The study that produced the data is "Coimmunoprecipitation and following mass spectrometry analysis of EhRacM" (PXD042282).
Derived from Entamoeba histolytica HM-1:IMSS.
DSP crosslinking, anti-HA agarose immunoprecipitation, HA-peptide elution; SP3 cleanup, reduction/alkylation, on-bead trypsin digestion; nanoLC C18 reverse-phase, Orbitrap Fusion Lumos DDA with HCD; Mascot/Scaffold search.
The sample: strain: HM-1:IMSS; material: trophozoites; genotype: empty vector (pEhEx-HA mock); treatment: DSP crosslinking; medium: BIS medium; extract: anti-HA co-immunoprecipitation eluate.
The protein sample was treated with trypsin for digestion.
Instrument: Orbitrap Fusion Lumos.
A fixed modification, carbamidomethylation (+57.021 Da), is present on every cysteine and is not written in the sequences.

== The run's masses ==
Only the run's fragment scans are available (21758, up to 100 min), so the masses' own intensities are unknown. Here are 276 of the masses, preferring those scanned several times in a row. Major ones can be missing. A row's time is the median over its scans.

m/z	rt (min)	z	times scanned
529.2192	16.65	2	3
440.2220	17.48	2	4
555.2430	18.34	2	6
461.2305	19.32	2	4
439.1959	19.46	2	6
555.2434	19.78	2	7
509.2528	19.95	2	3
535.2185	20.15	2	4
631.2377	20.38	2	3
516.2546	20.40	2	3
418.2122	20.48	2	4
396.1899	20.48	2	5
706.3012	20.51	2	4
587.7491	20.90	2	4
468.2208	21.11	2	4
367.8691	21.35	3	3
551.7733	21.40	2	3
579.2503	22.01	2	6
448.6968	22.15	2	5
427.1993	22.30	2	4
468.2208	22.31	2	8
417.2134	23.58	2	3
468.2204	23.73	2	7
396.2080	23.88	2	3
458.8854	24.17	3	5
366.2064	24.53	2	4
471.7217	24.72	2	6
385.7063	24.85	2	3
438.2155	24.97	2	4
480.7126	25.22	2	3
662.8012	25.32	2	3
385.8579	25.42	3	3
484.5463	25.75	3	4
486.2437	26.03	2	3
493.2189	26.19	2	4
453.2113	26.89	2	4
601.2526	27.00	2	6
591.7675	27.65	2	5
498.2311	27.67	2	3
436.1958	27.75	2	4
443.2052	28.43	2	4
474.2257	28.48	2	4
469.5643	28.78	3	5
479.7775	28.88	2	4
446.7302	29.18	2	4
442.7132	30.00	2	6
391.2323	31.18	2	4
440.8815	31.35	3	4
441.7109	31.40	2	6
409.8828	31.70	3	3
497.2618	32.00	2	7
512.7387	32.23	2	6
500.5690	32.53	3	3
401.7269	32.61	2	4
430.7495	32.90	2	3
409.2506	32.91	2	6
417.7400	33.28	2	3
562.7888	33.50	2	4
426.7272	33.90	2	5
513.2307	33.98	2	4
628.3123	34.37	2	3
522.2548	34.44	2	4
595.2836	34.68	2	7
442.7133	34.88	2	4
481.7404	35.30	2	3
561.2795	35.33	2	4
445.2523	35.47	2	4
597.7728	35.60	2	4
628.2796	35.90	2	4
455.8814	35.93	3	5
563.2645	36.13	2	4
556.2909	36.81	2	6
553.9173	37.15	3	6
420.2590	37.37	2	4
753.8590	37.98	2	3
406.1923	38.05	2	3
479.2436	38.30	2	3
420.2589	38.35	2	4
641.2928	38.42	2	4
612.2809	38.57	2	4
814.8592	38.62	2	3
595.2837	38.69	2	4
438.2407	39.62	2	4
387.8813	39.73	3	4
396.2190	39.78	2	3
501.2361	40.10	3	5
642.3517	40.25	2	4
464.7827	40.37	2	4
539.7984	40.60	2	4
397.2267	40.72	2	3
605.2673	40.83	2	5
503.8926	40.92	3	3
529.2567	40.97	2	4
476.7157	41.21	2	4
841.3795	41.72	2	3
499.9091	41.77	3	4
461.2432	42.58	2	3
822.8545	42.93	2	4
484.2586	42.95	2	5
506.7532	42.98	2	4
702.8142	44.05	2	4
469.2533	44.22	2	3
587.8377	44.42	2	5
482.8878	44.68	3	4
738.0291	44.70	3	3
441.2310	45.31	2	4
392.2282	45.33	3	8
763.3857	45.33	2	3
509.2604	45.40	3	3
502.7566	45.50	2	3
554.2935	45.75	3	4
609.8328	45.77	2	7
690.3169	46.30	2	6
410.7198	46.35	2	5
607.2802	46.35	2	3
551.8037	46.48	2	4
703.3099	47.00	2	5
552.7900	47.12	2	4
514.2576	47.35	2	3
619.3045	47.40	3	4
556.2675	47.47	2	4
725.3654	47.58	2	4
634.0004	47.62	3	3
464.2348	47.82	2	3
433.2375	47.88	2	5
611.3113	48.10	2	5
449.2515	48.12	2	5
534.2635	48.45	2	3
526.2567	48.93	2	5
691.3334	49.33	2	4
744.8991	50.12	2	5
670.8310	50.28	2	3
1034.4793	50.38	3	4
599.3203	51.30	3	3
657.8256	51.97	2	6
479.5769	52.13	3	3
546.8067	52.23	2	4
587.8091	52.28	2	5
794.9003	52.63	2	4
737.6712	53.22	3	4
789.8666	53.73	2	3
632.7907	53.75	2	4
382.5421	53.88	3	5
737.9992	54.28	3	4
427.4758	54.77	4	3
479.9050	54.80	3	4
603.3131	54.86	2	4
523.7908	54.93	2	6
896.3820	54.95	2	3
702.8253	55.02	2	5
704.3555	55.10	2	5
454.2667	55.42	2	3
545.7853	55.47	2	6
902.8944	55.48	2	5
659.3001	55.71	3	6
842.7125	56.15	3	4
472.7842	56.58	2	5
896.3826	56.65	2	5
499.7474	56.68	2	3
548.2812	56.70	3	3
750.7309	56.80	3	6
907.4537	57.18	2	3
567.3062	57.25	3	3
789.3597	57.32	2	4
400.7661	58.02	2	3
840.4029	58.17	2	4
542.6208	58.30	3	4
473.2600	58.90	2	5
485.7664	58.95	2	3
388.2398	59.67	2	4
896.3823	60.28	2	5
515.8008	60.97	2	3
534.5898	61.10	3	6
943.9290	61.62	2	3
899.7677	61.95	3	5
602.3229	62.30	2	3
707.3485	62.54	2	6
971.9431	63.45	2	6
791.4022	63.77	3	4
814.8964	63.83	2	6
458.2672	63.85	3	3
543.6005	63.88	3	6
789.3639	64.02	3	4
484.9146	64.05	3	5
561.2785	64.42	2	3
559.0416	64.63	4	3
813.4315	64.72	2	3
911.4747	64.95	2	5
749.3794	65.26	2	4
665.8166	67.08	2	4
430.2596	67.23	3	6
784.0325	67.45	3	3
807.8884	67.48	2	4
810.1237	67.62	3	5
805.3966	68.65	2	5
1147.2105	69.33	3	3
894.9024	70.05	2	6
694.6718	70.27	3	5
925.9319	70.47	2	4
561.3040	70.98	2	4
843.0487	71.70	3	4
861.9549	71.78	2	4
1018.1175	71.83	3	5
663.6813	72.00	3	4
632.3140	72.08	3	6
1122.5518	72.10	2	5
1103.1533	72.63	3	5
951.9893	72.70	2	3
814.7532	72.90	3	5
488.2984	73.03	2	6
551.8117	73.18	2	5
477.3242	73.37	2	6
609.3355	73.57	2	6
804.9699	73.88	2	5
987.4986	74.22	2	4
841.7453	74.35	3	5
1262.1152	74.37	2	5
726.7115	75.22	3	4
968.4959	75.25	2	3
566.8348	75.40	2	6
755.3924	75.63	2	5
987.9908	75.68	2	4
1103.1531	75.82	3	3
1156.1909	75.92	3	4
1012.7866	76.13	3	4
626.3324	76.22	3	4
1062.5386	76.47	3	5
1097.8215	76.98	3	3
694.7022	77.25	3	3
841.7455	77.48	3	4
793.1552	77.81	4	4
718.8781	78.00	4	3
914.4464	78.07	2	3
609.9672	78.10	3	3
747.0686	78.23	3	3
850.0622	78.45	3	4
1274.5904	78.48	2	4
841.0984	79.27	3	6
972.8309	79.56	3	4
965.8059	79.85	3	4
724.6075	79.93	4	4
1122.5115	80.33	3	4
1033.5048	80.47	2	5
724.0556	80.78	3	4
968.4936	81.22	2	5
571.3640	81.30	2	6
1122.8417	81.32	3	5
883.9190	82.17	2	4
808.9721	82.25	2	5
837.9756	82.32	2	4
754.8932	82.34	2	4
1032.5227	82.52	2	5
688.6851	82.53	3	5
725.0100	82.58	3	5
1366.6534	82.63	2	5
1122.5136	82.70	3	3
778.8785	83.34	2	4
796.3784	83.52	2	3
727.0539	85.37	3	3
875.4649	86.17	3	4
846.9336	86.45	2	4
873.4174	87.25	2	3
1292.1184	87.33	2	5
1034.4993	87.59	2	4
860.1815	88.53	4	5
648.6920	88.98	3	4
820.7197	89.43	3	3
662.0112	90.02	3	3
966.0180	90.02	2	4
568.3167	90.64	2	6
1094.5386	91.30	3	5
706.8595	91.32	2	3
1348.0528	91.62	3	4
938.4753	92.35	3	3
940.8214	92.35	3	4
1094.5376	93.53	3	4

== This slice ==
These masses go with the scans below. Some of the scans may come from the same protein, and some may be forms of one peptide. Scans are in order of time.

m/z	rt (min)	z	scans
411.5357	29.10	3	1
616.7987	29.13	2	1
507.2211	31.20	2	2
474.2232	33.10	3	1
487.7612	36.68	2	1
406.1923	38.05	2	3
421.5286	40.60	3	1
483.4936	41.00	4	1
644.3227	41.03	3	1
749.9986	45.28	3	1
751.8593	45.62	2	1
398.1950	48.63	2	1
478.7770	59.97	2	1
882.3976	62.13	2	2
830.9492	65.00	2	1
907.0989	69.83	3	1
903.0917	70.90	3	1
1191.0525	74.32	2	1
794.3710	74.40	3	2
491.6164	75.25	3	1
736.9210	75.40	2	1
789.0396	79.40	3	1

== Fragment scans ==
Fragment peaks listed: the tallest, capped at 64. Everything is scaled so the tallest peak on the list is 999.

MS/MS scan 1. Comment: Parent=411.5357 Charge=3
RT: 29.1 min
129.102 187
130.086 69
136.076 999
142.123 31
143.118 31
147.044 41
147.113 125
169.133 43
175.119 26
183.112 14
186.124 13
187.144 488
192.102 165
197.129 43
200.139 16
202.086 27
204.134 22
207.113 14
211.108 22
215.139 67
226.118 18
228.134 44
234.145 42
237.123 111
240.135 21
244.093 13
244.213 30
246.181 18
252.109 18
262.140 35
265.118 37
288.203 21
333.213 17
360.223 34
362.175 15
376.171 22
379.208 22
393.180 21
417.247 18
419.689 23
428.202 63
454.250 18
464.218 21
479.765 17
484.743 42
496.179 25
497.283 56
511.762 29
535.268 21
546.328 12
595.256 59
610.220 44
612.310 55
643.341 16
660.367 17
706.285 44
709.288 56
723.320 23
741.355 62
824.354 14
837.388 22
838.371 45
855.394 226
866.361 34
What each peak is: y1 +K at 147.113, y2 +V at 246.181, y3 +N at 360.223, y4 +H at 497.283, y5 +D at 612.310, y6 +E at 741.355, y7 +N at 855.394, y7^2+ at 428.202, y8^2+ +I at 484.743, y9^2+ +T at 535.268, b2 +YT at 265.118, y1-H2O at 129.102, y1-NH3 at 130.086, y6-H2O^2+ at 362.175, y7-H2O at 837.388, y7-NH3 at 838.371, y7-NH3^2+ at 419.689, a2 at 237.123, internal TI-CO at 187.144, internal TI-H2O at 197.129, internal IN-CO at 200.139, internal TI at 215.139, internal IN at 228.134, internal NE at 244.093, internal HN at 252.109, internal NEDH at 496.179, Y immonium at 136.076
Peptide: YTINEDHNVK (secure)
Source protein: Galactose/N-acetyl-D-galactosamine lectin heavy subunit 1 (hgl1, P32022)

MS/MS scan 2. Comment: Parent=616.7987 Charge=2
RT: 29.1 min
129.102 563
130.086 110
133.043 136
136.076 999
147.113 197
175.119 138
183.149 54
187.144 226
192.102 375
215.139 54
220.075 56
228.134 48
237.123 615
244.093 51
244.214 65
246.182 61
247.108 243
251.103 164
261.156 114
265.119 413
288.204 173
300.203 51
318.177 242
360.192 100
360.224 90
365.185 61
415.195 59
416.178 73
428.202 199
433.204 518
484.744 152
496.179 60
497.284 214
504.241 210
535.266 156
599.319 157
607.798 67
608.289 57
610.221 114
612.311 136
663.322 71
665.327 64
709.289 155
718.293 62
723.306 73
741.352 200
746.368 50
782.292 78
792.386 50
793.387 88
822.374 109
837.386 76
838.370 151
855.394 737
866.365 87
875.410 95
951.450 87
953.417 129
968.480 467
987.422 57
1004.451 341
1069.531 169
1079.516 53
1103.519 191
The same neutral mass as scan 1, at another charge and at about the same time. Shared peaks include scan 1's y3, y4, y5, y6, y7, y7^2+, y8^2+ and y9^2+.
What each peak is: y1 +K at 147.113, y2 +V at 246.182, y3 +N at 360.224, y4 +H at 497.284, y5 +D at 612.311, y6 +E at 741.352, y7 +N at 855.394, y7^2+ at 428.202, y8 +I at 968.480, y8^2+ at 484.744, y9 +T at 1069.531, y9^2+ at 535.266, b2 +YT at 265.119, b8 at 987.422, y1-H2O at 129.102, y1-NH3 at 130.086, y7-H2O at 837.386, y7-NH3 at 838.370, y8-NH3 at 951.450, b2-H2O at 247.108, b3-H2O at 360.192, a2 at 237.123, precursor-H2O^2+ at 607.798, precursor-NH3^2+ at 608.289, internal TI-CO at 187.144, internal TI at 215.139, internal IN at 228.134, internal NE at 244.093, internal NEDH at 496.179, Y immonium at 136.076
Peptide: YTINEDHNVK (secure)
Source protein: Galactose/N-acetyl-D-galactosamine lectin heavy subunit 1 (hgl1, P32022)

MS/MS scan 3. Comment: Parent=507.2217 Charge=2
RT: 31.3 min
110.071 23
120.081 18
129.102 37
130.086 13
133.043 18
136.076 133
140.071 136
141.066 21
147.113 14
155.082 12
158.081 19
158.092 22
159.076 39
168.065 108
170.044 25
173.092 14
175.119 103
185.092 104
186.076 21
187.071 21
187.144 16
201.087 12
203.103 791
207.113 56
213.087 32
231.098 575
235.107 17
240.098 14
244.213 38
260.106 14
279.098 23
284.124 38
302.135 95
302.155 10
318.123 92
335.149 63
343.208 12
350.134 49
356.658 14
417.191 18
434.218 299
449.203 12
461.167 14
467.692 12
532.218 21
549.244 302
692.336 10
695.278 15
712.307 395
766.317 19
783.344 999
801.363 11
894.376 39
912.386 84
What each peak is: y1 +R at 175.119, y2 +C at 335.149, y3 +V at 434.218, y4 +D at 549.244, y5 +Y at 712.307, y5^2+ at 356.658, y6 +A at 783.344, y7 +E at 912.386, b2 +TE at 231.098, b3 +A at 302.135, y1-NH3 at 158.092, y2-NH3 at 318.123, y3-NH3 at 417.191, y4-NH3 at 532.218, y5-NH3 at 695.278, y6-NH3 at 766.317, y7-H2O at 894.376, b2-H2O at 213.087, b3-H2O at 284.124, a2 at 203.103, internal EA-CO at 173.092, internal EA at 201.087, internal AY-CO at 207.113, internal AY at 235.107, internal VC at 260.106, internal YD at 279.098, internal AYD at 350.134, internal AYDV at 449.203, C(cam) immonium at 133.043, Y immonium at 136.076
Peptide: TEAYDVCR (secure)
Source protein: Galactose/N-acetyl-D-galactosamine lectin heavy subunit 1 (hgl1, P32022) (or a close relative)

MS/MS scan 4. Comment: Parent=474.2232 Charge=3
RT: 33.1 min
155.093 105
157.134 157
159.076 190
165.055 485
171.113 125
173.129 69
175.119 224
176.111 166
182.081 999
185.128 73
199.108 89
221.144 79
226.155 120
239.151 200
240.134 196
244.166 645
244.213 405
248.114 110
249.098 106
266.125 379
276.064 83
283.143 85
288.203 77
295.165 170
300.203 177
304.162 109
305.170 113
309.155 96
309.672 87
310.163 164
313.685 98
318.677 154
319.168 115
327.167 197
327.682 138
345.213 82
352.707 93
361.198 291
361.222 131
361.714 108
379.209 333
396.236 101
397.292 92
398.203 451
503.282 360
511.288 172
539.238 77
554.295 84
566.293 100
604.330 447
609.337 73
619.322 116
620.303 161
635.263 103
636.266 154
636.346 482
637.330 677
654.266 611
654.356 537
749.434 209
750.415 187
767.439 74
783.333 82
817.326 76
What each peak is: y2 +PK at 244.166, y3 +T at 345.213, y5 +GT at 503.282, y6 +T at 604.330, b2 +HQ at 266.125, b3 +I at 379.209, b4 +C at 539.238, b5 +D at 654.266, b6 +Y at 817.326, y2-H2O at 226.155, b2-H2O at 248.114, b2-NH3 at 249.098, b3-H2O at 361.198
Peptide: HQICDYTGTTPK (secure)
Source protein: a variant or close relative of Galactose/N-acetyl-D-galactosamine lectin heavy subunit 1 (hgl1, P32022)

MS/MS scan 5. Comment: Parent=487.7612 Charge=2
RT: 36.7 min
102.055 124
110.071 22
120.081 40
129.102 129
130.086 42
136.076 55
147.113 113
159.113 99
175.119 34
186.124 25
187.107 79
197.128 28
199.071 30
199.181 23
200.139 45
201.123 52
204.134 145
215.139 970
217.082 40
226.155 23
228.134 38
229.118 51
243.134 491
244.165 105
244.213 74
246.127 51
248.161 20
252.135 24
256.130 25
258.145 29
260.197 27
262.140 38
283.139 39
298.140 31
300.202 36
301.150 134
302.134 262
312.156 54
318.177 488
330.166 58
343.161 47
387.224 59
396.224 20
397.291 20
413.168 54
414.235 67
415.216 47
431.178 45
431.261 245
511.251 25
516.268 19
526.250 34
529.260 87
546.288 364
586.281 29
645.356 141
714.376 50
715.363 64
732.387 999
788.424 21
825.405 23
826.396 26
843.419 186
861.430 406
What each peak is: y1 +K at 147.113, y2 +G at 204.134, y3 +N at 318.177, y4 +I at 431.261, y5 +D at 546.288, y6 +V at 645.356, y7 +S at 732.387, y8 +E at 861.430, b2 +IE at 243.134, b3 +S at 330.166, y1-H2O at 129.102, y1-NH3 at 130.086, y2-H2O at 186.124, y2-NH3 at 187.107, y3-NH3 at 301.150, y4-NH3 at 414.235, y5-NH3 at 529.260, y7-H2O at 714.376, y7-NH3 at 715.363, y8-H2O at 843.419, b3-H2O at 312.156, b5-H2O at 526.250, a2 at 215.139, internal ES-H2O at 199.071, internal IN-CO at 200.139, internal DI-CO at 201.123, internal ES at 217.082, internal IN at 228.134, internal DI at 229.118, internal SVD at 302.134, internal DIN at 343.161, internal SVDI at 415.216, internal ESVD at 431.178, E immonium at 102.055
Peptide: IESVDINGK (secure)
Source protein: Galactose/N-acetyl-D-galactosamine lectin heavy subunit 1 (hgl1, P32022) (or a close relative)

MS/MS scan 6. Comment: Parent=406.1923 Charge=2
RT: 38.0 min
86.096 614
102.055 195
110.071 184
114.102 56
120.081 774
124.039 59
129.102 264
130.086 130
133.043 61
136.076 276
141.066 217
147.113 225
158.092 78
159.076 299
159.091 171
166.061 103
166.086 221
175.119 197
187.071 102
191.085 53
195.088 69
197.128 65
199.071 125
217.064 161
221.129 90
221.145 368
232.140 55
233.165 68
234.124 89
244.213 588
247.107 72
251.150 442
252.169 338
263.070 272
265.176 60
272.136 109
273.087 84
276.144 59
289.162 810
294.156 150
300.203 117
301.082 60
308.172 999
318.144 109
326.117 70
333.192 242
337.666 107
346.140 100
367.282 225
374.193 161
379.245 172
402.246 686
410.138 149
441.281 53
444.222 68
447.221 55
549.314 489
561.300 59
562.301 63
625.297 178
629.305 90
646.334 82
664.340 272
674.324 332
What each peak is: y1 +R at 175.119, y2 +G at 232.140, y3 +G at 289.162, y4 +I at 402.246, y5 +F at 549.314, y6 +D at 664.340, b2 +M[+15.9949]D at 263.070, b3 +F at 410.138, y1-NH3 at 158.092, y3-NH3 at 272.136, y6-H2O at 646.334, b2-CH4SO at 199.071, b3-CH4SO at 346.140, precursor-CH4SO^2+ at 374.193, L/I immonium at 86.096, F immonium at 120.081
Peptide: M[+15.9949]DFIGGR (secure)
Source protein: Galactose/N-acetyl-D-galactosamine lectin heavy subunit 1 (hgl1, P32022) (or a close relative)

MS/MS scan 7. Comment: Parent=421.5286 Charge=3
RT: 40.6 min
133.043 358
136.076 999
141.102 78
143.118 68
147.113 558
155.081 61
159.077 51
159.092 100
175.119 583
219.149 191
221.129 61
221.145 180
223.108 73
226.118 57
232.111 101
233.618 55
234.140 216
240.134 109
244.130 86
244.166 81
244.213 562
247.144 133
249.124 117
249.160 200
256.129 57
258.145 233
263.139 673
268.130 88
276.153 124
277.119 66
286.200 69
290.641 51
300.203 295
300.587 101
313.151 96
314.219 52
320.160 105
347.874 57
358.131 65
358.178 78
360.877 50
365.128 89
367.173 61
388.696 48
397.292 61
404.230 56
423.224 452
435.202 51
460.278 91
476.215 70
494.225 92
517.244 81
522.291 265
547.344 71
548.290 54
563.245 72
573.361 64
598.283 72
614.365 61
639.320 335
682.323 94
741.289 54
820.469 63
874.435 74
What each peak is: y1 +K at 147.113, y2 +E at 276.153, y3 +F at 423.224, y4 +V at 522.291, y5 +C at 682.323, b2 +DK at 244.130, b4 +SY at 494.225, b6 +SC at 741.289, y2-H2O at 258.145, b2-H2O at 226.118, b3-H2O at 313.151, b4-H2O at 476.215, b5-H2O at 563.245, C(cam) immonium at 133.043, Y immonium at 136.076
Peptide: DKSYSCVFEK (secure)
Source protein: a variant or close relative of Galactose/N-acetyl-D-galactosamine lectin heavy subunit 1 (hgl1, P32022)

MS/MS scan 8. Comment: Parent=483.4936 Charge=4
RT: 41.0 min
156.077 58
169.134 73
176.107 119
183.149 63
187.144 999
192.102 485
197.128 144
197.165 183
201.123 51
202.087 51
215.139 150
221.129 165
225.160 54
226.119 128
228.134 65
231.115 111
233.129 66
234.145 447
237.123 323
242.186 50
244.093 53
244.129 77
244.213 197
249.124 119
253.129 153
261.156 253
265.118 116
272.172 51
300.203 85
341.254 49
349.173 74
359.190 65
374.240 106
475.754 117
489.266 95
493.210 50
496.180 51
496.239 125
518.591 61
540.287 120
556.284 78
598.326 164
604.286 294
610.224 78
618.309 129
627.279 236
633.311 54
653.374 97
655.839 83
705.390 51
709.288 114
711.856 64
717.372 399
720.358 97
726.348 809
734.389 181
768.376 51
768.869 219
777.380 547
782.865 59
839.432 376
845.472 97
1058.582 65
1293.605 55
Compared with scan 1, the neutral mass is about 698.36 Da heavier. The peaks in common include scan 1's b2. Moved by the same mass, divided by the ion's charge: that scan's y1 to 845.472 (y7 here), y3 to 1058.582 (y9 here), y7^2+ to 777.380 (y13^2+ here).
What each peak is: y2 +NK at 261.156, y3 +I at 374.240, y4 +D at 489.266, y5 +E at 618.309, y6 +V at 717.372, y6^2+ at 359.190, y7 +K at 845.472, y9 +NV at 1058.582, y10^2+ +H at 598.326, y11^2+ +D at 655.839, y12^2+ +E at 720.358, y13^2+ +N at 777.380, y13^3+ at 518.591, y14^3+ +I at 556.284, b2 +YT at 265.118, y2-NH3 at 244.129, y13-H2O^2+ at 768.376, y13-NH3^2+ at 768.869, a2 at 237.123, internal NEDH at 496.180
Peptide: YTINEDHNVKVEDINK (secure)
Source protein: Galactose/N-acetyl-D-galactosamine lectin heavy subunit 1 (hgl1, P32022)
Probable co-eluting peptide: KIVMFDSK/2 at m/z 484.27, with y2 at 234.145, b2 at 242.186, b3 at 341.254, y3 at 349.173, y4 at 496.239, y5 at 627.279, y6 at 726.348, b6 at 734.389, y7 at 839.432

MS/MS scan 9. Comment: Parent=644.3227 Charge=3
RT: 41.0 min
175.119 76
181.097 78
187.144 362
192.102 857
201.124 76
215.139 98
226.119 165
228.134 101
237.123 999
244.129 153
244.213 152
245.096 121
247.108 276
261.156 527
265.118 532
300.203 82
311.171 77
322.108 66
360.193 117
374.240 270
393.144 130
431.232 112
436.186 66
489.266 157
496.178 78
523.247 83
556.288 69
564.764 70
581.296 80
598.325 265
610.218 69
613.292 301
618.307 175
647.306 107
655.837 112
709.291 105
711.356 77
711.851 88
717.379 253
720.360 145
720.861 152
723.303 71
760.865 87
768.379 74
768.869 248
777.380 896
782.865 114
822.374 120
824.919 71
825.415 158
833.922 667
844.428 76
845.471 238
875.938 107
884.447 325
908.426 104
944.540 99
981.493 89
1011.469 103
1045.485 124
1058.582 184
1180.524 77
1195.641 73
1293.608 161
The same neutral mass as scan 8, at another charge and at about the same time. Recurring here: scan 8's y6, y7, y9, y10^2+, y11^2+, y12^2+, y13^2+ and y14^3+.
What each peak is: y2 +NK at 261.156, y3 +I at 374.240, y4 +D at 489.266, y5 +E at 618.307, y6 +V at 717.379, y7 +K at 845.471, y8 +V at 944.540, y9 +N at 1058.582, y10 +H at 1195.641, y10^2+ at 598.325, y11^2+ +D at 655.837, y12^2+ +E at 720.360, y13^2+ +N at 777.380, y14^2+ +I at 833.922, y14^3+ at 556.288, y15^2+ +T at 884.447, b2 +YT at 265.118, y2-NH3 at 244.129, y12-H2O^2+ at 711.356, y12-NH3^2+ at 711.851, y13-H2O^2+ at 768.379, y13-NH3^2+ at 768.869, y14-H2O^2+ at 824.919, y14-NH3^2+ at 825.415, y15-NH3^2+ at 875.938, b2-H2O at 247.108, b3-H2O at 360.193, a2 at 237.123, internal TI-CO at 187.144, internal TI at 215.139, internal IN at 228.134, internal NEDH at 496.178, y12^2+ M+1 at 720.861
Peptide: YTINEDHNVKVEDINK (secure)
Source protein: Galactose/N-acetyl-D-galactosamine lectin heavy subunit 1 (hgl1, P32022)

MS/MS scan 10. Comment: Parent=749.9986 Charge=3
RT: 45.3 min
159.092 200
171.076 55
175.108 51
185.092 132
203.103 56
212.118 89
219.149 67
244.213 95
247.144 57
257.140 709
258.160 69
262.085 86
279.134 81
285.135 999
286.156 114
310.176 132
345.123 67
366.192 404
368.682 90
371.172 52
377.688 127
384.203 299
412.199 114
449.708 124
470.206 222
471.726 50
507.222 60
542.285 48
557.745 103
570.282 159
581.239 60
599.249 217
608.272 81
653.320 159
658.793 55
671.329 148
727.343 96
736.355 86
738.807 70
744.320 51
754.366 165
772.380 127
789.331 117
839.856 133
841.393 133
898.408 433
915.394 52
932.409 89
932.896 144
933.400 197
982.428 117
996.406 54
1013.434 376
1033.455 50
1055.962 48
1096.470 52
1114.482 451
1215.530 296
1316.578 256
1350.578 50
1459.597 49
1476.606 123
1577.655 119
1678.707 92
What each peak is: y2 +YK at 310.176, y3 +C at 470.206, y4 +E at 599.249, y5 +K at 727.343, y6 +N at 841.393, y7 +G at 898.408, y7^2+ at 449.708, y8 +D at 1013.434, y8^2+ at 507.222, y9 +T at 1114.482, y9^2+ at 557.745, y10 +T at 1215.530, y10^2+ at 608.272, y11 +T at 1316.578, y11^2+ at 658.793, y12 +C at 1476.606, y12^2+ at 738.807, y13 +T at 1577.655, y13^2+ at 789.331, y14 +T at 1678.707, y14^2+ at 839.856, y15^2+ +W at 932.896, y16^2+ +V at 982.428, y17^2+ +F at 1055.962, b2 +HF at 285.135, b3 +V at 384.203, b4 +W at 570.282, b5 +T at 671.329, b6 +T at 772.380, b7 +C at 932.409, b8 +T at 1033.455, b11 +TTD at 1350.578, y4-H2O at 581.239, y8-NH3 at 996.406, y9-H2O at 1096.470, b3-H2O at 366.192, b5-H2O at 653.320, b6-H2O at 754.366, b6-H2O^2+ at 377.688, a2 at 257.140, a4 at 542.285, precursor-NH3^3+ at 744.320, internal TT-CO at 175.108, internal TT-H2O at 185.092, internal TT at 203.103, internal FV-CO at 219.149, internal FV at 247.144, internal VW-CO at 258.160, internal TC at 262.085, internal VW at 286.156, W immonium at 159.092, y15^2+ M+1 at 933.400
Peptide: HFVWTTCTTTDGNKECYK (secure)
Source protein: Galactose/N-acetyl-D-galactosamine lectin heavy subunit 1 (hgl1, P32022)

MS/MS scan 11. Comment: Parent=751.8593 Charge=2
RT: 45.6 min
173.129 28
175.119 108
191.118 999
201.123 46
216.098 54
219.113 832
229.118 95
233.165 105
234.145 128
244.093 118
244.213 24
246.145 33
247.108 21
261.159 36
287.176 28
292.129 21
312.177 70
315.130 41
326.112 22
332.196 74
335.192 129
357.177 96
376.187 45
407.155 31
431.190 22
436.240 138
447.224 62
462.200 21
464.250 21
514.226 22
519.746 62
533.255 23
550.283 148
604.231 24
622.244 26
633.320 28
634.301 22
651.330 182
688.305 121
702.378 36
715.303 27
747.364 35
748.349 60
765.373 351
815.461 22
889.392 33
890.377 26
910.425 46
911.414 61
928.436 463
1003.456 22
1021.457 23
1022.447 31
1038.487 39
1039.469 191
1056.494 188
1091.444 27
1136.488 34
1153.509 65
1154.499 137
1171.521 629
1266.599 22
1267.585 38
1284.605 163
What each peak is: y2 +SK at 234.145, y3 +T at 335.192, y4 +T at 436.240, y5 +N at 550.283, y6 +T at 651.330, y7 +N at 765.373, y8 +Y at 928.436, y9 +Q at 1056.494, y10 +D at 1171.521, y11 +I at 1284.605, b2 +AF at 219.113, b3 +I at 332.196, b4 +D at 447.224, y5-NH3 at 533.255, y6-H2O at 633.320, y6-NH3 at 634.301, y7-H2O at 747.364, y7-NH3 at 748.349, y8-H2O at 910.425, y8-NH3 at 911.414, y9-H2O at 1038.487, y9-NH3 at 1039.469, y9-H2O^2+ at 519.746, y10-H2O at 1153.509, y10-NH3 at 1154.499, y11-H2O at 1266.599, y11-NH3 at 1267.585, a2 at 191.118, internal ID-CO at 201.123, internal NT at 216.098, internal ID at 229.118, internal FI-CO at 233.165, internal DQ at 244.093, internal FI at 261.159, internal QY at 292.129, internal IDQ at 357.177, internal FID at 376.187, internal DQY at 407.155, internal NTNT at 431.190
Peptide: AFIDQYNTNTTSK (secure)
Source protein: Galactose/N-acetyl-D-galactosamine lectin heavy subunit 1 (hgl1, P32022)

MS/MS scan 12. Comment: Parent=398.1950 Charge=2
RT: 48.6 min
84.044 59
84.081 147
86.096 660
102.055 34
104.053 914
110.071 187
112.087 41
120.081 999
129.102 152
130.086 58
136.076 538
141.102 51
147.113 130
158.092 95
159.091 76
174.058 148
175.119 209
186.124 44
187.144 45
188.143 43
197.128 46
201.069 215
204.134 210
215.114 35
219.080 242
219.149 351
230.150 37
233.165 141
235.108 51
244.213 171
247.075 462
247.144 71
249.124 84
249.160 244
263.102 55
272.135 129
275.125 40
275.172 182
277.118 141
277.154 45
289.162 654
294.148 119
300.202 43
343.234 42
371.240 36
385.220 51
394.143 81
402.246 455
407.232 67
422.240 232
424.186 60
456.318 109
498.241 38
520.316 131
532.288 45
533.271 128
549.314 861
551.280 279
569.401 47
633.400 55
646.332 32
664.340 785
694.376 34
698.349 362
Compared with scan 6, the neutral mass is about 15.99 Da lighter. The peaks in common include that scan's y1, y3, y4, y5 and y6. Moved by the same mass: that scan's b2 to 247.075, b3 to 394.143.
What each peak is: y1 +R at 175.119, y3 +GG at 289.162, y4 +I at 402.246, y5 +F at 549.314, y6 +D at 664.340, b2 +MD at 247.075, b3 +F at 394.143, y1-NH3 at 158.092, y2-NH3 at 215.114, y3-NH3 at 272.135, y4-NH3 at 385.220, y5-NH3 at 532.288, y6-H2O at 646.332, a2 at 219.080, internal DF-CO at 235.108, internal DF at 263.102, L/I immonium at 86.096, M immonium at 104.053, R-NH3 immonium at 112.087, F immonium at 120.081
Peptide: MDFIGGR (secure)
Source protein: Galactose/N-acetyl-D-galactosamine lectin heavy subunit 1 (hgl1, P32022) (or a close relative)

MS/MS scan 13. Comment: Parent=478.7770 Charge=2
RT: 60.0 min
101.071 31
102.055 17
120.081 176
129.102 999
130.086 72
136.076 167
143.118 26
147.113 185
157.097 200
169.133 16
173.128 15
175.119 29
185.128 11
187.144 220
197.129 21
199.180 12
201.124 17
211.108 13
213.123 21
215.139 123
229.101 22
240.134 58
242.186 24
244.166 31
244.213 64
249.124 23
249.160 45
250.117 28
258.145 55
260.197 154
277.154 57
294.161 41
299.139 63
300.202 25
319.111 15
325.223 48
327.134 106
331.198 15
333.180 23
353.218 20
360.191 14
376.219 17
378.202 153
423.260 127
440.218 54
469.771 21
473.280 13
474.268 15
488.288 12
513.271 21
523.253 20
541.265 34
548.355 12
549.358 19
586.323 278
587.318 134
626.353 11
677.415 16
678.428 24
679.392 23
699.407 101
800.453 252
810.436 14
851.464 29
What each peak is: y1 +K at 147.113, y2 +L at 260.197, y3 +Y at 423.260, y4 +Y at 586.323, y5 +L at 699.407, y6 +T at 800.453, b2 +GV at 157.097, b3 +T at 258.145, b7 at 810.436, y1-NH3 at 130.086, y2-H2O at 242.186, b3-H2O at 240.134, b4-H2O at 353.218, a2 at 129.102, precursor-H2O^2+ at 469.771, internal VT-CO at 173.128, internal TL-CO at 187.144, internal TL-H2O at 197.129, internal VT at 201.124, internal TL at 215.139, internal LY-CO at 249.160, internal LY at 277.154, internal YY-CO at 299.139, internal YY at 327.134, internal TLY-H2O at 360.191, internal TLY at 378.202, internal LYY at 440.218, internal TLYY at 541.265, Y immonium at 136.076
Peptide: GVTLYYLK (uncertain) / GVTIYYLK (uncertain)
Source protein: Galactose/N-acetyl-D-galactosamine lectin heavy subunit 1 (hgl1, P32022) (or a close relative)

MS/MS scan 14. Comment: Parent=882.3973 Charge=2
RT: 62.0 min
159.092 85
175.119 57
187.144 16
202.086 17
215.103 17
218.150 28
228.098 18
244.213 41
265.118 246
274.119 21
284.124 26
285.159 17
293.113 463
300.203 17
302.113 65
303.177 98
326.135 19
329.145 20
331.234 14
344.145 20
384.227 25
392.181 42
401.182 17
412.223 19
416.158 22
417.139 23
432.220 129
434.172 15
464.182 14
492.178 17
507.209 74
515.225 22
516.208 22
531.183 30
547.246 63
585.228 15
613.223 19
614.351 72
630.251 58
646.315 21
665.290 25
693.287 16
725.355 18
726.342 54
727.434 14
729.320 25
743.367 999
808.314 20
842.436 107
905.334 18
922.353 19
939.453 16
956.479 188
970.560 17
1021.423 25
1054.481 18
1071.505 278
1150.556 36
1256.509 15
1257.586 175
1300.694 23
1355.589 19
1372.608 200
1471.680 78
What each peak is: y1 +R at 175.119, y2 +Q at 303.177, y3 +E at 432.220, y4 +D at 547.246, y5 +V at 646.315, y6 +P at 743.367, y7 +V at 842.436, y8 +N at 956.479, y9 +D at 1071.505, y10 +W at 1257.586, y11 +D at 1372.608, y12 +V at 1471.680, b2 +YE at 293.113, b3 +V at 392.181, b4 +D at 507.209, b5 +W at 693.287, b6 +D at 808.314, b7 +N at 922.353, b8 +V at 1021.423, y6-H2O at 725.355, y6-NH3 at 726.342, y8-NH3 at 939.453, y9-NH3 at 1054.481, y11-NH3 at 1355.589, b7-NH3 at 905.334, a2 at 265.118, a5 at 665.290, internal VD at 215.103, internal DW-CO at 274.119, internal DW at 302.113, internal EVD-H2O at 326.135, internal DNV at 329.145, internal EVD at 344.145, internal VDW at 401.182, internal WDN at 416.158, internal DWD at 417.139, internal WDNV at 515.225, internal VDWD at 516.208, internal DWDN at 531.183, W immonium at 159.092
Peptide: YEVDWDNVPVDEQR (secure)
Source protein: Galactose/N-acetyl-D-galactosamine lectin heavy subunit 1 (hgl1, P32022)

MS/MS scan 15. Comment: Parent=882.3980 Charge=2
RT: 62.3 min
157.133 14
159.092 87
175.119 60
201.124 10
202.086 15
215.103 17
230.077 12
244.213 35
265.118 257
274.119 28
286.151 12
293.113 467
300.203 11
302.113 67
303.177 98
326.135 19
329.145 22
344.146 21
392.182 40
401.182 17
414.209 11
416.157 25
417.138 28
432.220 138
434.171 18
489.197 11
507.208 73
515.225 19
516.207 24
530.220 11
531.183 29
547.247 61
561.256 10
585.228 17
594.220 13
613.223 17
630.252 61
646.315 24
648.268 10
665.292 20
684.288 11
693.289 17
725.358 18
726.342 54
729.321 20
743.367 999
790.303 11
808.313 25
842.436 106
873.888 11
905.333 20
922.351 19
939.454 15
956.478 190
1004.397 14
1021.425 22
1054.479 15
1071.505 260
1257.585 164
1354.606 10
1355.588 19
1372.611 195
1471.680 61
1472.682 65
Same precursor as scan 14 and at about the same time. Shared peaks include that scan's y5, y6, y7, y8, y9, y10, y11 and y12.
What each peak is: y1 +R at 175.119, y2 +Q at 303.177, y3 +E at 432.220, y4 +D at 547.247, y5 +V at 646.315, y6 +P at 743.367, y7 +V at 842.436, y8 +N at 956.478, y9 +D at 1071.505, y10 +W at 1257.585, y11 +D at 1372.611, y12 +V at 1471.680, b2 +YE at 293.113, b3 +V at 392.182, b4 +D at 507.208, b5 +W at 693.289, b6 +D at 808.313, b7 +N at 922.351, b8 +V at 1021.425, y2-NH3 at 286.151, y3-H2O at 414.209, y4-NH3 at 530.220, y6-H2O at 725.358, y6-NH3 at 726.342, y8-NH3 at 939.454, y9-NH3 at 1054.479, y11-H2O at 1354.606, y11-NH3 at 1355.588, b4-H2O at 489.197, b6-H2O at 790.303, b7-NH3 at 905.333, b8-NH3 at 1004.397, a2 at 265.118, a5 at 665.292, precursor-NH3^2+ at 873.888, internal VD at 215.103, internal DN at 230.077, internal DW-CO at 274.119, internal DW at 302.113, internal EVD-H2O at 326.135, internal DNV at 329.145, internal EVD at 344.146, internal VDW at 401.182, internal WDN at 416.157, internal DWD at 417.138, internal WDNV at 515.225, internal VDWD at 516.207, internal DWDN at 531.183, W immonium at 159.092, y12 M+1 at 1472.682
Peptide: YEVDWDNVPVDEQR (secure)
Source protein: Galactose/N-acetyl-D-galactosamine lectin heavy subunit 1 (hgl1, P32022)

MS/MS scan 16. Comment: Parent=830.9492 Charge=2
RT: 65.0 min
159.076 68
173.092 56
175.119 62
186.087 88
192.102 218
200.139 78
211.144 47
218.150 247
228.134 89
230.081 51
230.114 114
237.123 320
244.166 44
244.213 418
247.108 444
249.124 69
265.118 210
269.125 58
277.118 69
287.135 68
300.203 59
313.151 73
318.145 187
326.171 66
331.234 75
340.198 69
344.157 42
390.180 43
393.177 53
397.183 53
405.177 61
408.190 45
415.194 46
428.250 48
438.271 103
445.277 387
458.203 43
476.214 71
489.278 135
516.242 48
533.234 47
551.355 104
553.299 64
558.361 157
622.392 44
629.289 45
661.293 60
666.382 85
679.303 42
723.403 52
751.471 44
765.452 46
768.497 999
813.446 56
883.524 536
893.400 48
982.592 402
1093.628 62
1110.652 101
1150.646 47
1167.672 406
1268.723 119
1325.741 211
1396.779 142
What each peak is: y2 +AK at 218.150, y3 +I at 331.234, y4 +N at 445.277, y5 +I at 558.361, y7 +PL at 768.497, y8 +D at 883.524, y9 +V at 982.592, y10 +Q at 1110.652, y11 +G at 1167.672, y12 +T at 1268.723, y13 +G at 1325.741, y14 +A at 1396.779, b2 +YT at 265.118, b4 +AG at 393.177, b7 +TGQ at 679.303, b9 +VD at 893.400, y2-H2O at 200.139, y4-NH3 at 428.250, y7-NH3 at 751.471, y10-NH3 at 1093.628, y11-NH3 at 1150.646, b2-H2O at 247.108, b3-H2O at 318.145, b5-H2O at 476.214, b6-H2O at 533.234, b7-H2O at 661.293, a2 at 237.123, internal GT at 159.076, internal TA at 173.092, internal GQ at 186.087, internal PL at 211.144, internal QV at 228.134, internal TAG at 230.114, internal TGQ-H2O at 269.125, internal TGQ at 287.135, internal DPL at 326.171, internal GTGQ at 344.157, internal PLIN at 438.271, internal PLINI at 551.355, internal PLINIA at 622.392
Peptide: YTAGTGQVDPLINIAK (secure)
Source protein: Galactose/N-acetyl-D-galactosamine lectin heavy subunit 1 (hgl1, P32022)

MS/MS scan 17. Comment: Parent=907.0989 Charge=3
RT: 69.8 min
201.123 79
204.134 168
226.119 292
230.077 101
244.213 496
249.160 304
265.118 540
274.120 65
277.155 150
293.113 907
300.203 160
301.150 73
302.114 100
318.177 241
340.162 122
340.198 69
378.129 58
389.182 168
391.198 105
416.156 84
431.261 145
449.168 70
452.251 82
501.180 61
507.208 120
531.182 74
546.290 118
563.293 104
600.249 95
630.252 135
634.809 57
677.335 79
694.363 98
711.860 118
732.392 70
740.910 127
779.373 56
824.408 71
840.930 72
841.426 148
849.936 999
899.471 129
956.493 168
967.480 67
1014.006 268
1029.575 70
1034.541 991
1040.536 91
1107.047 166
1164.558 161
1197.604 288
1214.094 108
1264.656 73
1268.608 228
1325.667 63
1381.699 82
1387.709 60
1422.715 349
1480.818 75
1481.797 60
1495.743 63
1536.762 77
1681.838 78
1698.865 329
Compared with scan 15, the neutral mass is about 955.49 Da heavier. The peaks in common include that scan's b2 and b4. Moved by the same mass: scan 15's y3 to 1387.709 (y12 here), y6 to 1698.865 (y15 here).
What each peak is: y2 +GK at 204.134, y3 +N at 318.177, y4 +I at 431.261, y5 +D at 546.290, y7 +SV at 732.392, y12 at 1387.709, y12^2+ at 694.363, y15 +PVD at 1698.865, y15^2+ at 849.936, y16^2+ +V at 899.471, y17^2+ +N at 956.493, y18^2+ +D at 1014.006, y19^2+ +W at 1107.047, y20^2+ +D at 1164.558, y21^2+ +V at 1214.094, b2 +YE at 293.113, b4 +VD at 507.208, y3-NH3 at 301.150, y15-NH3 at 1681.838, y15-H2O^2+ at 840.930, y15-NH3^2+ at 841.426, a2 at 265.118, internal DN at 230.077, internal DW-CO at 274.120, internal DW at 302.114, internal WDN at 416.156, internal DWDN at 531.182
Peptide: YEVDWDNVPVDEQRIESVDINGK (secure)
Source protein: Galactose/N-acetyl-D-galactosamine lectin heavy subunit 1 (hgl1, P32022)

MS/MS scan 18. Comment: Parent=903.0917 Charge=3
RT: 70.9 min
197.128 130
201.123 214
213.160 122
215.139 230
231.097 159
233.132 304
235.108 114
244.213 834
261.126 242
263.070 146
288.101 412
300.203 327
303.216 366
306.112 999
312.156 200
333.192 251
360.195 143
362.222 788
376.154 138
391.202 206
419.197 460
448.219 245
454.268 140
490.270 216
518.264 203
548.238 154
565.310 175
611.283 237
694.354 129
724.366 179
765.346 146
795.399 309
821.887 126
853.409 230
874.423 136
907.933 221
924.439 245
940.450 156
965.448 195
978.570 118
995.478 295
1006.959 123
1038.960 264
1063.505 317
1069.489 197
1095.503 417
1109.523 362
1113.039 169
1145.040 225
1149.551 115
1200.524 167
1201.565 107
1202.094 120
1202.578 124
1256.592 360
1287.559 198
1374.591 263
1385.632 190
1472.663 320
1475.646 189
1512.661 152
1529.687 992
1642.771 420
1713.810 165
What each peak is: y2 +RK at 303.216, y4 +FD at 565.310, y5 +E at 694.354, y6 +T at 795.399, y7 +E at 924.439, y8 +A at 995.478, y9 +N at 1109.523, y10 +F at 1256.592, y11 +E at 1385.632, y12 +S at 1472.663, y13 +G at 1529.687, y13^2+ at 765.346, y14 +L at 1642.771, y14^2+ at 821.887, y15 +A at 1713.810, y16^2+ +T at 907.933, y17^2+ +D at 965.448, y18^2+ +M[+15.9949] at 1038.960, y19^2+ +L at 1095.503, y20^2+ +V at 1145.040, b3 +GTM[+15.9949] at 306.112, b4 +I at 419.197, b5 +V at 518.264, y13-NH3 at 1512.661, y18-CH4SO^2+ at 1006.959, y19-CH4SO^2+ at 1063.505, y20-CH4SO^2+ at 1113.039, b3-H2O at 288.101, b5-CH4SO at 454.268, a4 at 391.202, a5 at 490.270, internal IV at 213.160, internal ET at 231.097, internal M[+15.9949]I-CO at 233.132, internal M[+15.9949]I at 261.126, internal M[+15.9949]D at 263.070, internal M[+15.9949]IV at 360.195, internal LM[+15.9949]D at 376.154
Peptide: GTM[+15.9949]IVLM[+15.9949]DTALGSEFNAETEFDRK (secure)
Source protein: Galactose/N-acetyl-D-galactosamine lectin heavy subunit 1 (hgl1, P32022)

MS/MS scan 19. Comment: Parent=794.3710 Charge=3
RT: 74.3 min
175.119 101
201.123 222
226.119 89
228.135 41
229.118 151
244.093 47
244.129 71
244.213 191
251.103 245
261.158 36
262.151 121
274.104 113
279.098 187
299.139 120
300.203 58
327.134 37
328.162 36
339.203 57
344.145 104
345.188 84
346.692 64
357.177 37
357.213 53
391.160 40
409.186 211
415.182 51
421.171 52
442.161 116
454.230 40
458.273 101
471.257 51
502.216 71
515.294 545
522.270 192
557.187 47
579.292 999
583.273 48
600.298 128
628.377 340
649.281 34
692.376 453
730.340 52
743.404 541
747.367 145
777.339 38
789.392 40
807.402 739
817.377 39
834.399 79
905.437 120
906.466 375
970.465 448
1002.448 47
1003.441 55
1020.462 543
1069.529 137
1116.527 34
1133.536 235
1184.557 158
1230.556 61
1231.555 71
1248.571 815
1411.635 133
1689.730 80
What each peak is: y1 +R at 175.119, y2 +S at 262.151, y3 +M[+15.9949] at 409.186, y4 +I at 522.270, y5 +G at 579.292, y6 +L at 692.376, y6^2+ at 346.692, y7 +D at 807.402, y8 +Y at 970.465, b2 +DK at 244.129, b3 +L at 357.213, b4 +N at 471.257, b5 +E at 600.298, b6 +F at 747.367, b7 +S at 834.399, b8 +A at 905.437, b9 +D at 1020.462, b10 +I at 1133.536, b11 +D at 1248.571, b12 +Y at 1411.635, b14 +YD at 1689.730, y3-CH4SO at 345.188, y4-CH4SO at 458.273, y5-CH4SO at 515.294, y6-CH4SO at 628.377, y7-CH4SO at 743.404, y7-H2O at 789.392, y8-CH4SO at 906.466, y9-CH4SO at 1069.529, y10-CH4SO at 1184.557, b2-H2O at 226.119, b3-H2O at 339.203, b4-NH3 at 454.230, b5-NH3 at 583.273, b6-NH3 at 730.340, b7-NH3 at 817.377, b9-H2O at 1002.448, b9-NH3 at 1003.441, b10-NH3 at 1116.527, b11-H2O at 1230.556, b11-NH3 at 1231.555, internal DI-CO at 201.123, internal LN at 228.135, internal DI at 229.118, internal NE at 244.093, internal DY-CO at 251.103, internal SAD at 274.104, internal DY at 279.098, internal YY-CO at 299.139, internal YY at 327.134, internal DID at 344.145, internal LNE at 357.177, internal NEF at 391.160, internal ADID at 415.182, internal FSAD at 421.171, internal DYY at 442.161, internal DYYD at 557.187
Peptide: DKLNEFSADIDYYDLGIM[+15.9949]SR (secure)
Source protein: Galactose/N-acetyl-D-galactosamine lectin heavy subunit 1 (hgl1, P32022) (or a close relative)

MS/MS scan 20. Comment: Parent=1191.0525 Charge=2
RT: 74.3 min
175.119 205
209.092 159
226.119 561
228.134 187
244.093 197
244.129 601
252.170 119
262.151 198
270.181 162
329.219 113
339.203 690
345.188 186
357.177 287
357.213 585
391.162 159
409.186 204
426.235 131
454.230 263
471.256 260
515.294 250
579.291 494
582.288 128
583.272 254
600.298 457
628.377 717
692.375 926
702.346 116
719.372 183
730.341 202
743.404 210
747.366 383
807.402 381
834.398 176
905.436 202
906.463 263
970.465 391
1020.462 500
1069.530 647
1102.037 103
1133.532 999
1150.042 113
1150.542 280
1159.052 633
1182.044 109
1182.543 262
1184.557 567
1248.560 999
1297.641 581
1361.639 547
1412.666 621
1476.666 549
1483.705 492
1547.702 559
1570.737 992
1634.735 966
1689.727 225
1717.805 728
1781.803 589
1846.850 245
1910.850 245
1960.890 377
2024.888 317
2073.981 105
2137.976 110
Same neutral mass as scan 19, in a different charge state and at about the same time. Recurring here: scan 19's b14, y1, y2, y3, y5, y6, y7 and y8.
What each peak is: y1 +R at 175.119, y2 +S at 262.151, y3 +M[+15.9949] at 409.186, y5 +GI at 579.291, y6 +L at 692.375, y7 +D at 807.402, y8 +Y at 970.465, y11 +IDY at 1361.639, y12 +D at 1476.666, y13 +A at 1547.702, y14 +S at 1634.735, y15 +F at 1781.803, y16 +E at 1910.850, y17 +N at 2024.888, y18 +L at 2137.976, b2 +DK at 244.129, b3 +L at 357.213, b4 +N at 471.256, b5 +E at 600.298, b6 +F at 747.366, b7 +S at 834.398, b8 +A at 905.436, b9 +D at 1020.462, b14 at 1689.727, y3-CH4SO at 345.188, y5-CH4SO at 515.294, y6-CH4SO at 628.377, y7-CH4SO at 743.404, y8-CH4SO at 906.463, y9-CH4SO at 1069.530, y10-CH4SO at 1184.557, y11-CH4SO at 1297.641, y12-CH4SO at 1412.666, y13-CH4SO at 1483.705, y14-CH4SO at 1570.737, y15-CH4SO at 1717.805, y16-CH4SO at 1846.850, y17-CH4SO at 1960.890, y18-CH4SO at 2073.981, b2-H2O at 226.119, b3-H2O at 339.203, b4-NH3 at 454.230, b5-H2O at 582.288, b5-NH3 at 583.272, b6-NH3 at 730.341, a3 at 329.219, a6 at 719.372, precursor-CH4SO^2+ at 1159.052, precursor-H2O^2+ at 1182.044, precursor-NH3^2+ at 1182.543, internal LN at 228.134, internal NE at 244.093, internal LNE at 357.177, internal NEF at 391.162
Peptide: DKLNEFSADIDYYDLGIM[+15.9949]SR (secure)
Source protein: Galactose/N-acetyl-D-galactosamine lectin heavy subunit 1 (hgl1, P32022) (or a close relative)

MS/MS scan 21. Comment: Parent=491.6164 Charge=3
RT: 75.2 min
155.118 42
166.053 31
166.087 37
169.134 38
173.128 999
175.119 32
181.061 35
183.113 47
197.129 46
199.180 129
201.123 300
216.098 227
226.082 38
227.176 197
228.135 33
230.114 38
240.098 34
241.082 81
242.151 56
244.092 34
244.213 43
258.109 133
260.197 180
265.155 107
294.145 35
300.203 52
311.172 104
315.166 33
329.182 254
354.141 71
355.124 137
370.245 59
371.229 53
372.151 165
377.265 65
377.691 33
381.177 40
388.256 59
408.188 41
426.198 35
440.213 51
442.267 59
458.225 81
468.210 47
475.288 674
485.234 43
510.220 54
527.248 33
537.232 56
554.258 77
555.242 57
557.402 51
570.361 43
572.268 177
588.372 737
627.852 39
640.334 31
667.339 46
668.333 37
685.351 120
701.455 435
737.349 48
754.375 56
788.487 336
What each peak is: y2 +LK at 260.197, y3 +Q at 388.256, y4 +S at 475.288, y5 +L at 588.372, y6 +L at 701.455, y7 +S at 788.487, b2 +SL at 201.123, b3 +Q at 329.182, b4 +E at 458.225, b5 +N at 572.268, b6 +L at 685.351, y3-H2O at 370.245, y3-NH3 at 371.229, y5-H2O at 570.361, y11-H2O^2+ at 627.852, b2-H2O at 183.113, b3-H2O at 311.172, b4-H2O at 440.213, b5-H2O at 554.258, b5-NH3 at 555.242, b6-H2O at 667.339, b7-H2O at 754.375, a2 at 173.128, internal LL-CO at 199.180, internal SQ at 216.098, internal EN-H2O at 226.082, internal LL at 227.176, internal NL at 228.135, internal QE-CO at 230.114, internal QE-H2O at 240.098, internal LQ at 242.151, internal EN at 244.092, internal QE at 258.109, internal NLS at 315.166, internal QEN-H2O at 354.141, internal QEN at 372.151, internal LLSQ at 442.267, internal LQEN at 485.234
Peptide: SLQENLSLLSQLK (secure)
Source protein: Galactose/N-acetyl-D-galactosamine lectin heavy subunit 1 (hgl1, P32022)

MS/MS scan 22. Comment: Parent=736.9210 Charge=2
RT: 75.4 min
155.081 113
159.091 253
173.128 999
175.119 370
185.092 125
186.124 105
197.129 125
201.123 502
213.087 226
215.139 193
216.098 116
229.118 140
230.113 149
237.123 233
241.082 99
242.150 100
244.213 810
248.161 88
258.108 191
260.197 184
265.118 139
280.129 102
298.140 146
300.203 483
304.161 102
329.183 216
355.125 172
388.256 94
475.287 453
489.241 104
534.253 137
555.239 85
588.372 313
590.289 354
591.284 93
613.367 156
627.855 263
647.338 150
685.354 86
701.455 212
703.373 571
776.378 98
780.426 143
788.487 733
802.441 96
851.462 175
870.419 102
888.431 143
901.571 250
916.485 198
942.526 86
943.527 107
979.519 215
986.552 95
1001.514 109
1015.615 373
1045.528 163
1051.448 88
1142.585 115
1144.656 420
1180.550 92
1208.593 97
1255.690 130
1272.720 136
The same neutral mass as scan 21, at another charge and at about the same time. Shared peaks include scan 21's b3, b6, y2, y3, y4, y5, y6 and y7.
What each peak is: y2 +LK at 260.197, y3 +Q at 388.256, y4 +S at 475.287, y5 +L at 588.372, y6 +L at 701.455, y7 +S at 788.487, y8 +L at 901.571, y9 +N at 1015.615, y10 +E at 1144.656, y11 +Q at 1272.720, b2 +SL at 201.123, b3 +Q at 329.183, b6 +ENL at 685.354, y11-NH3 at 1255.690, y11-H2O^2+ at 627.855, b5-NH3 at 555.239, a2 at 173.128
Peptide: SLQENLSLLSQLK (secure)
Source protein: Galactose/N-acetyl-D-galactosamine lectin heavy subunit 1 (hgl1, P32022)
Probable co-eluting peptide: KGISNILSELTNCEITEER/3 at m/z 736.04, with y1 at 175.119, b2 at 186.124, y2 at 304.161, y4 at 534.253, b6 at 613.367, y5 at 647.338, y6 at 776.378, b9 at 942.526

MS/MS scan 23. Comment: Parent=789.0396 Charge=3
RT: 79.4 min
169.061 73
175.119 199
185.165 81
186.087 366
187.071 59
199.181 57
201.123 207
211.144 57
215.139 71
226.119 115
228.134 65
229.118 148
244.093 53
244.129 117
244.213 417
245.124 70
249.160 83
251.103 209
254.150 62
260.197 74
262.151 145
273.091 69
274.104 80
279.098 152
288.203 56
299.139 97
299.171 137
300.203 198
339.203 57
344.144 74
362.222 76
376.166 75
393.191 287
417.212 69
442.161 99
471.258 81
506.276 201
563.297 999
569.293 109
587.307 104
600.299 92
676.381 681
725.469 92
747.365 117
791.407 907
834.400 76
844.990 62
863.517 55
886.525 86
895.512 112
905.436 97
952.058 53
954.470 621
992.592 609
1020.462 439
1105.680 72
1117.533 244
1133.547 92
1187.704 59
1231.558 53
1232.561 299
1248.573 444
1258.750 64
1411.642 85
Against scan 20, the neutral mass is about 15.99 Da lighter. Recurring here: scan 20's b4, b5, b6, b7, b8, b9, y1 and y2. Shifted by that mass: scan 20's y3 to 393.191, y5 to 563.297, y6 to 676.381, y7 to 791.407, y8 to 954.470.
What each peak is: y1 +R at 175.119, y2 +S at 262.151, y3 +M at 393.191, y4 +I at 506.276, y5 +G at 563.297, y6 +L at 676.381, y7 +D at 791.407, y8 +Y at 954.470, y9 +Y at 1117.533, y10 +D at 1232.561, b2 +DK at 244.129, b4 +LN at 471.258, b5 +E at 600.299, b6 +F at 747.365, b7 +S at 834.400, b8 +A at 905.436, b9 +D at 1020.462, b10 +I at 1133.547, b11 +D at 1248.573, b12 +Y at 1411.642, y2-NH3 at 245.124, y3-NH3 at 376.166, b2-H2O at 226.119, b3-H2O at 339.203, b11-NH3 at 1231.558, internal AD at 187.071, internal DI-CO at 201.123, internal LN at 228.134, internal DI at 229.118, internal NE at 244.093, internal DY-CO at 251.103, internal SAD at 274.104, internal DY at 279.098, internal DID at 344.144, internal DYY at 442.161
Peptide: DKLNEFSADIDYYDLGIMSR (secure)
Source protein: Galactose/N-acetyl-D-galactosamine lectin heavy subunit 1 (hgl1, P32022) (or a close relative)

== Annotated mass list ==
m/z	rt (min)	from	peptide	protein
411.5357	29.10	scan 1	YTINEDHNVK	hgl1
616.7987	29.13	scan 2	YTINEDHNVK	hgl1
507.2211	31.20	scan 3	TEAYDVCR	hgl1 (or a close relative)
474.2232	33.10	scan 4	HQICDYTGTTPK	a variant or close relative of hgl1
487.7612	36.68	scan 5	IESVDINGK	hgl1 (or a close relative)
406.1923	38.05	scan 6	M[+15.9949]DFIGGR	hgl1 (or a close relative)
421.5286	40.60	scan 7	DKSYSCVFEK	a variant or close relative of hgl1
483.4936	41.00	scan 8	YTINEDHNVKVEDINK	hgl1
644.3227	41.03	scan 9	YTINEDHNVKVEDINK	hgl1
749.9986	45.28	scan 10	HFVWTTCTTTDGNKECYK	hgl1
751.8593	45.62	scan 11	AFIDQYNTNTTSK	hgl1
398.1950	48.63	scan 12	MDFIGGR	hgl1 (or a close relative)
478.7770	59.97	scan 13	GVTLYYLK (I or L uncertain)	hgl1 (or a close relative)
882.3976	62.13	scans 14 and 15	YEVDWDNVPVDEQR	hgl1
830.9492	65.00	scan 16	YTAGTGQVDPLINIAK	hgl1
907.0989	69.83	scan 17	YEVDWDNVPVDEQRIESVDINGK	hgl1
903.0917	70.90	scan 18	GTM[+15.9949]IVLM[+15.9949]DTALGSEFNAETEFDRK	hgl1
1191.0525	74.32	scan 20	DKLNEFSADIDYYDLGIM[+15.9949]SR	hgl1 (or a close relative)
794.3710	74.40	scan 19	DKLNEFSADIDYYDLGIM[+15.9949]SR	hgl1 (or a close relative)
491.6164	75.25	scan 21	SLQENLSLLSQLK	hgl1
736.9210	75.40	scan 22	SLQENLSLLSQLK	hgl1
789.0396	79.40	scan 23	DKLNEFSADIDYYDLGIMSR	hgl1 (or a close relative)

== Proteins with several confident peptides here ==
- Scans 1, 2, 3, 4, 5, 6, 7, 8, 9, 10, 11, 12, 13, 14, 15, 16, 17, 18, 19, 20, 21, 22 and 23: 16 peptides of Galactose/N-acetyl-D-galactosamine lectin heavy subunit 1 (hgl1, P32022) or of its close relatives.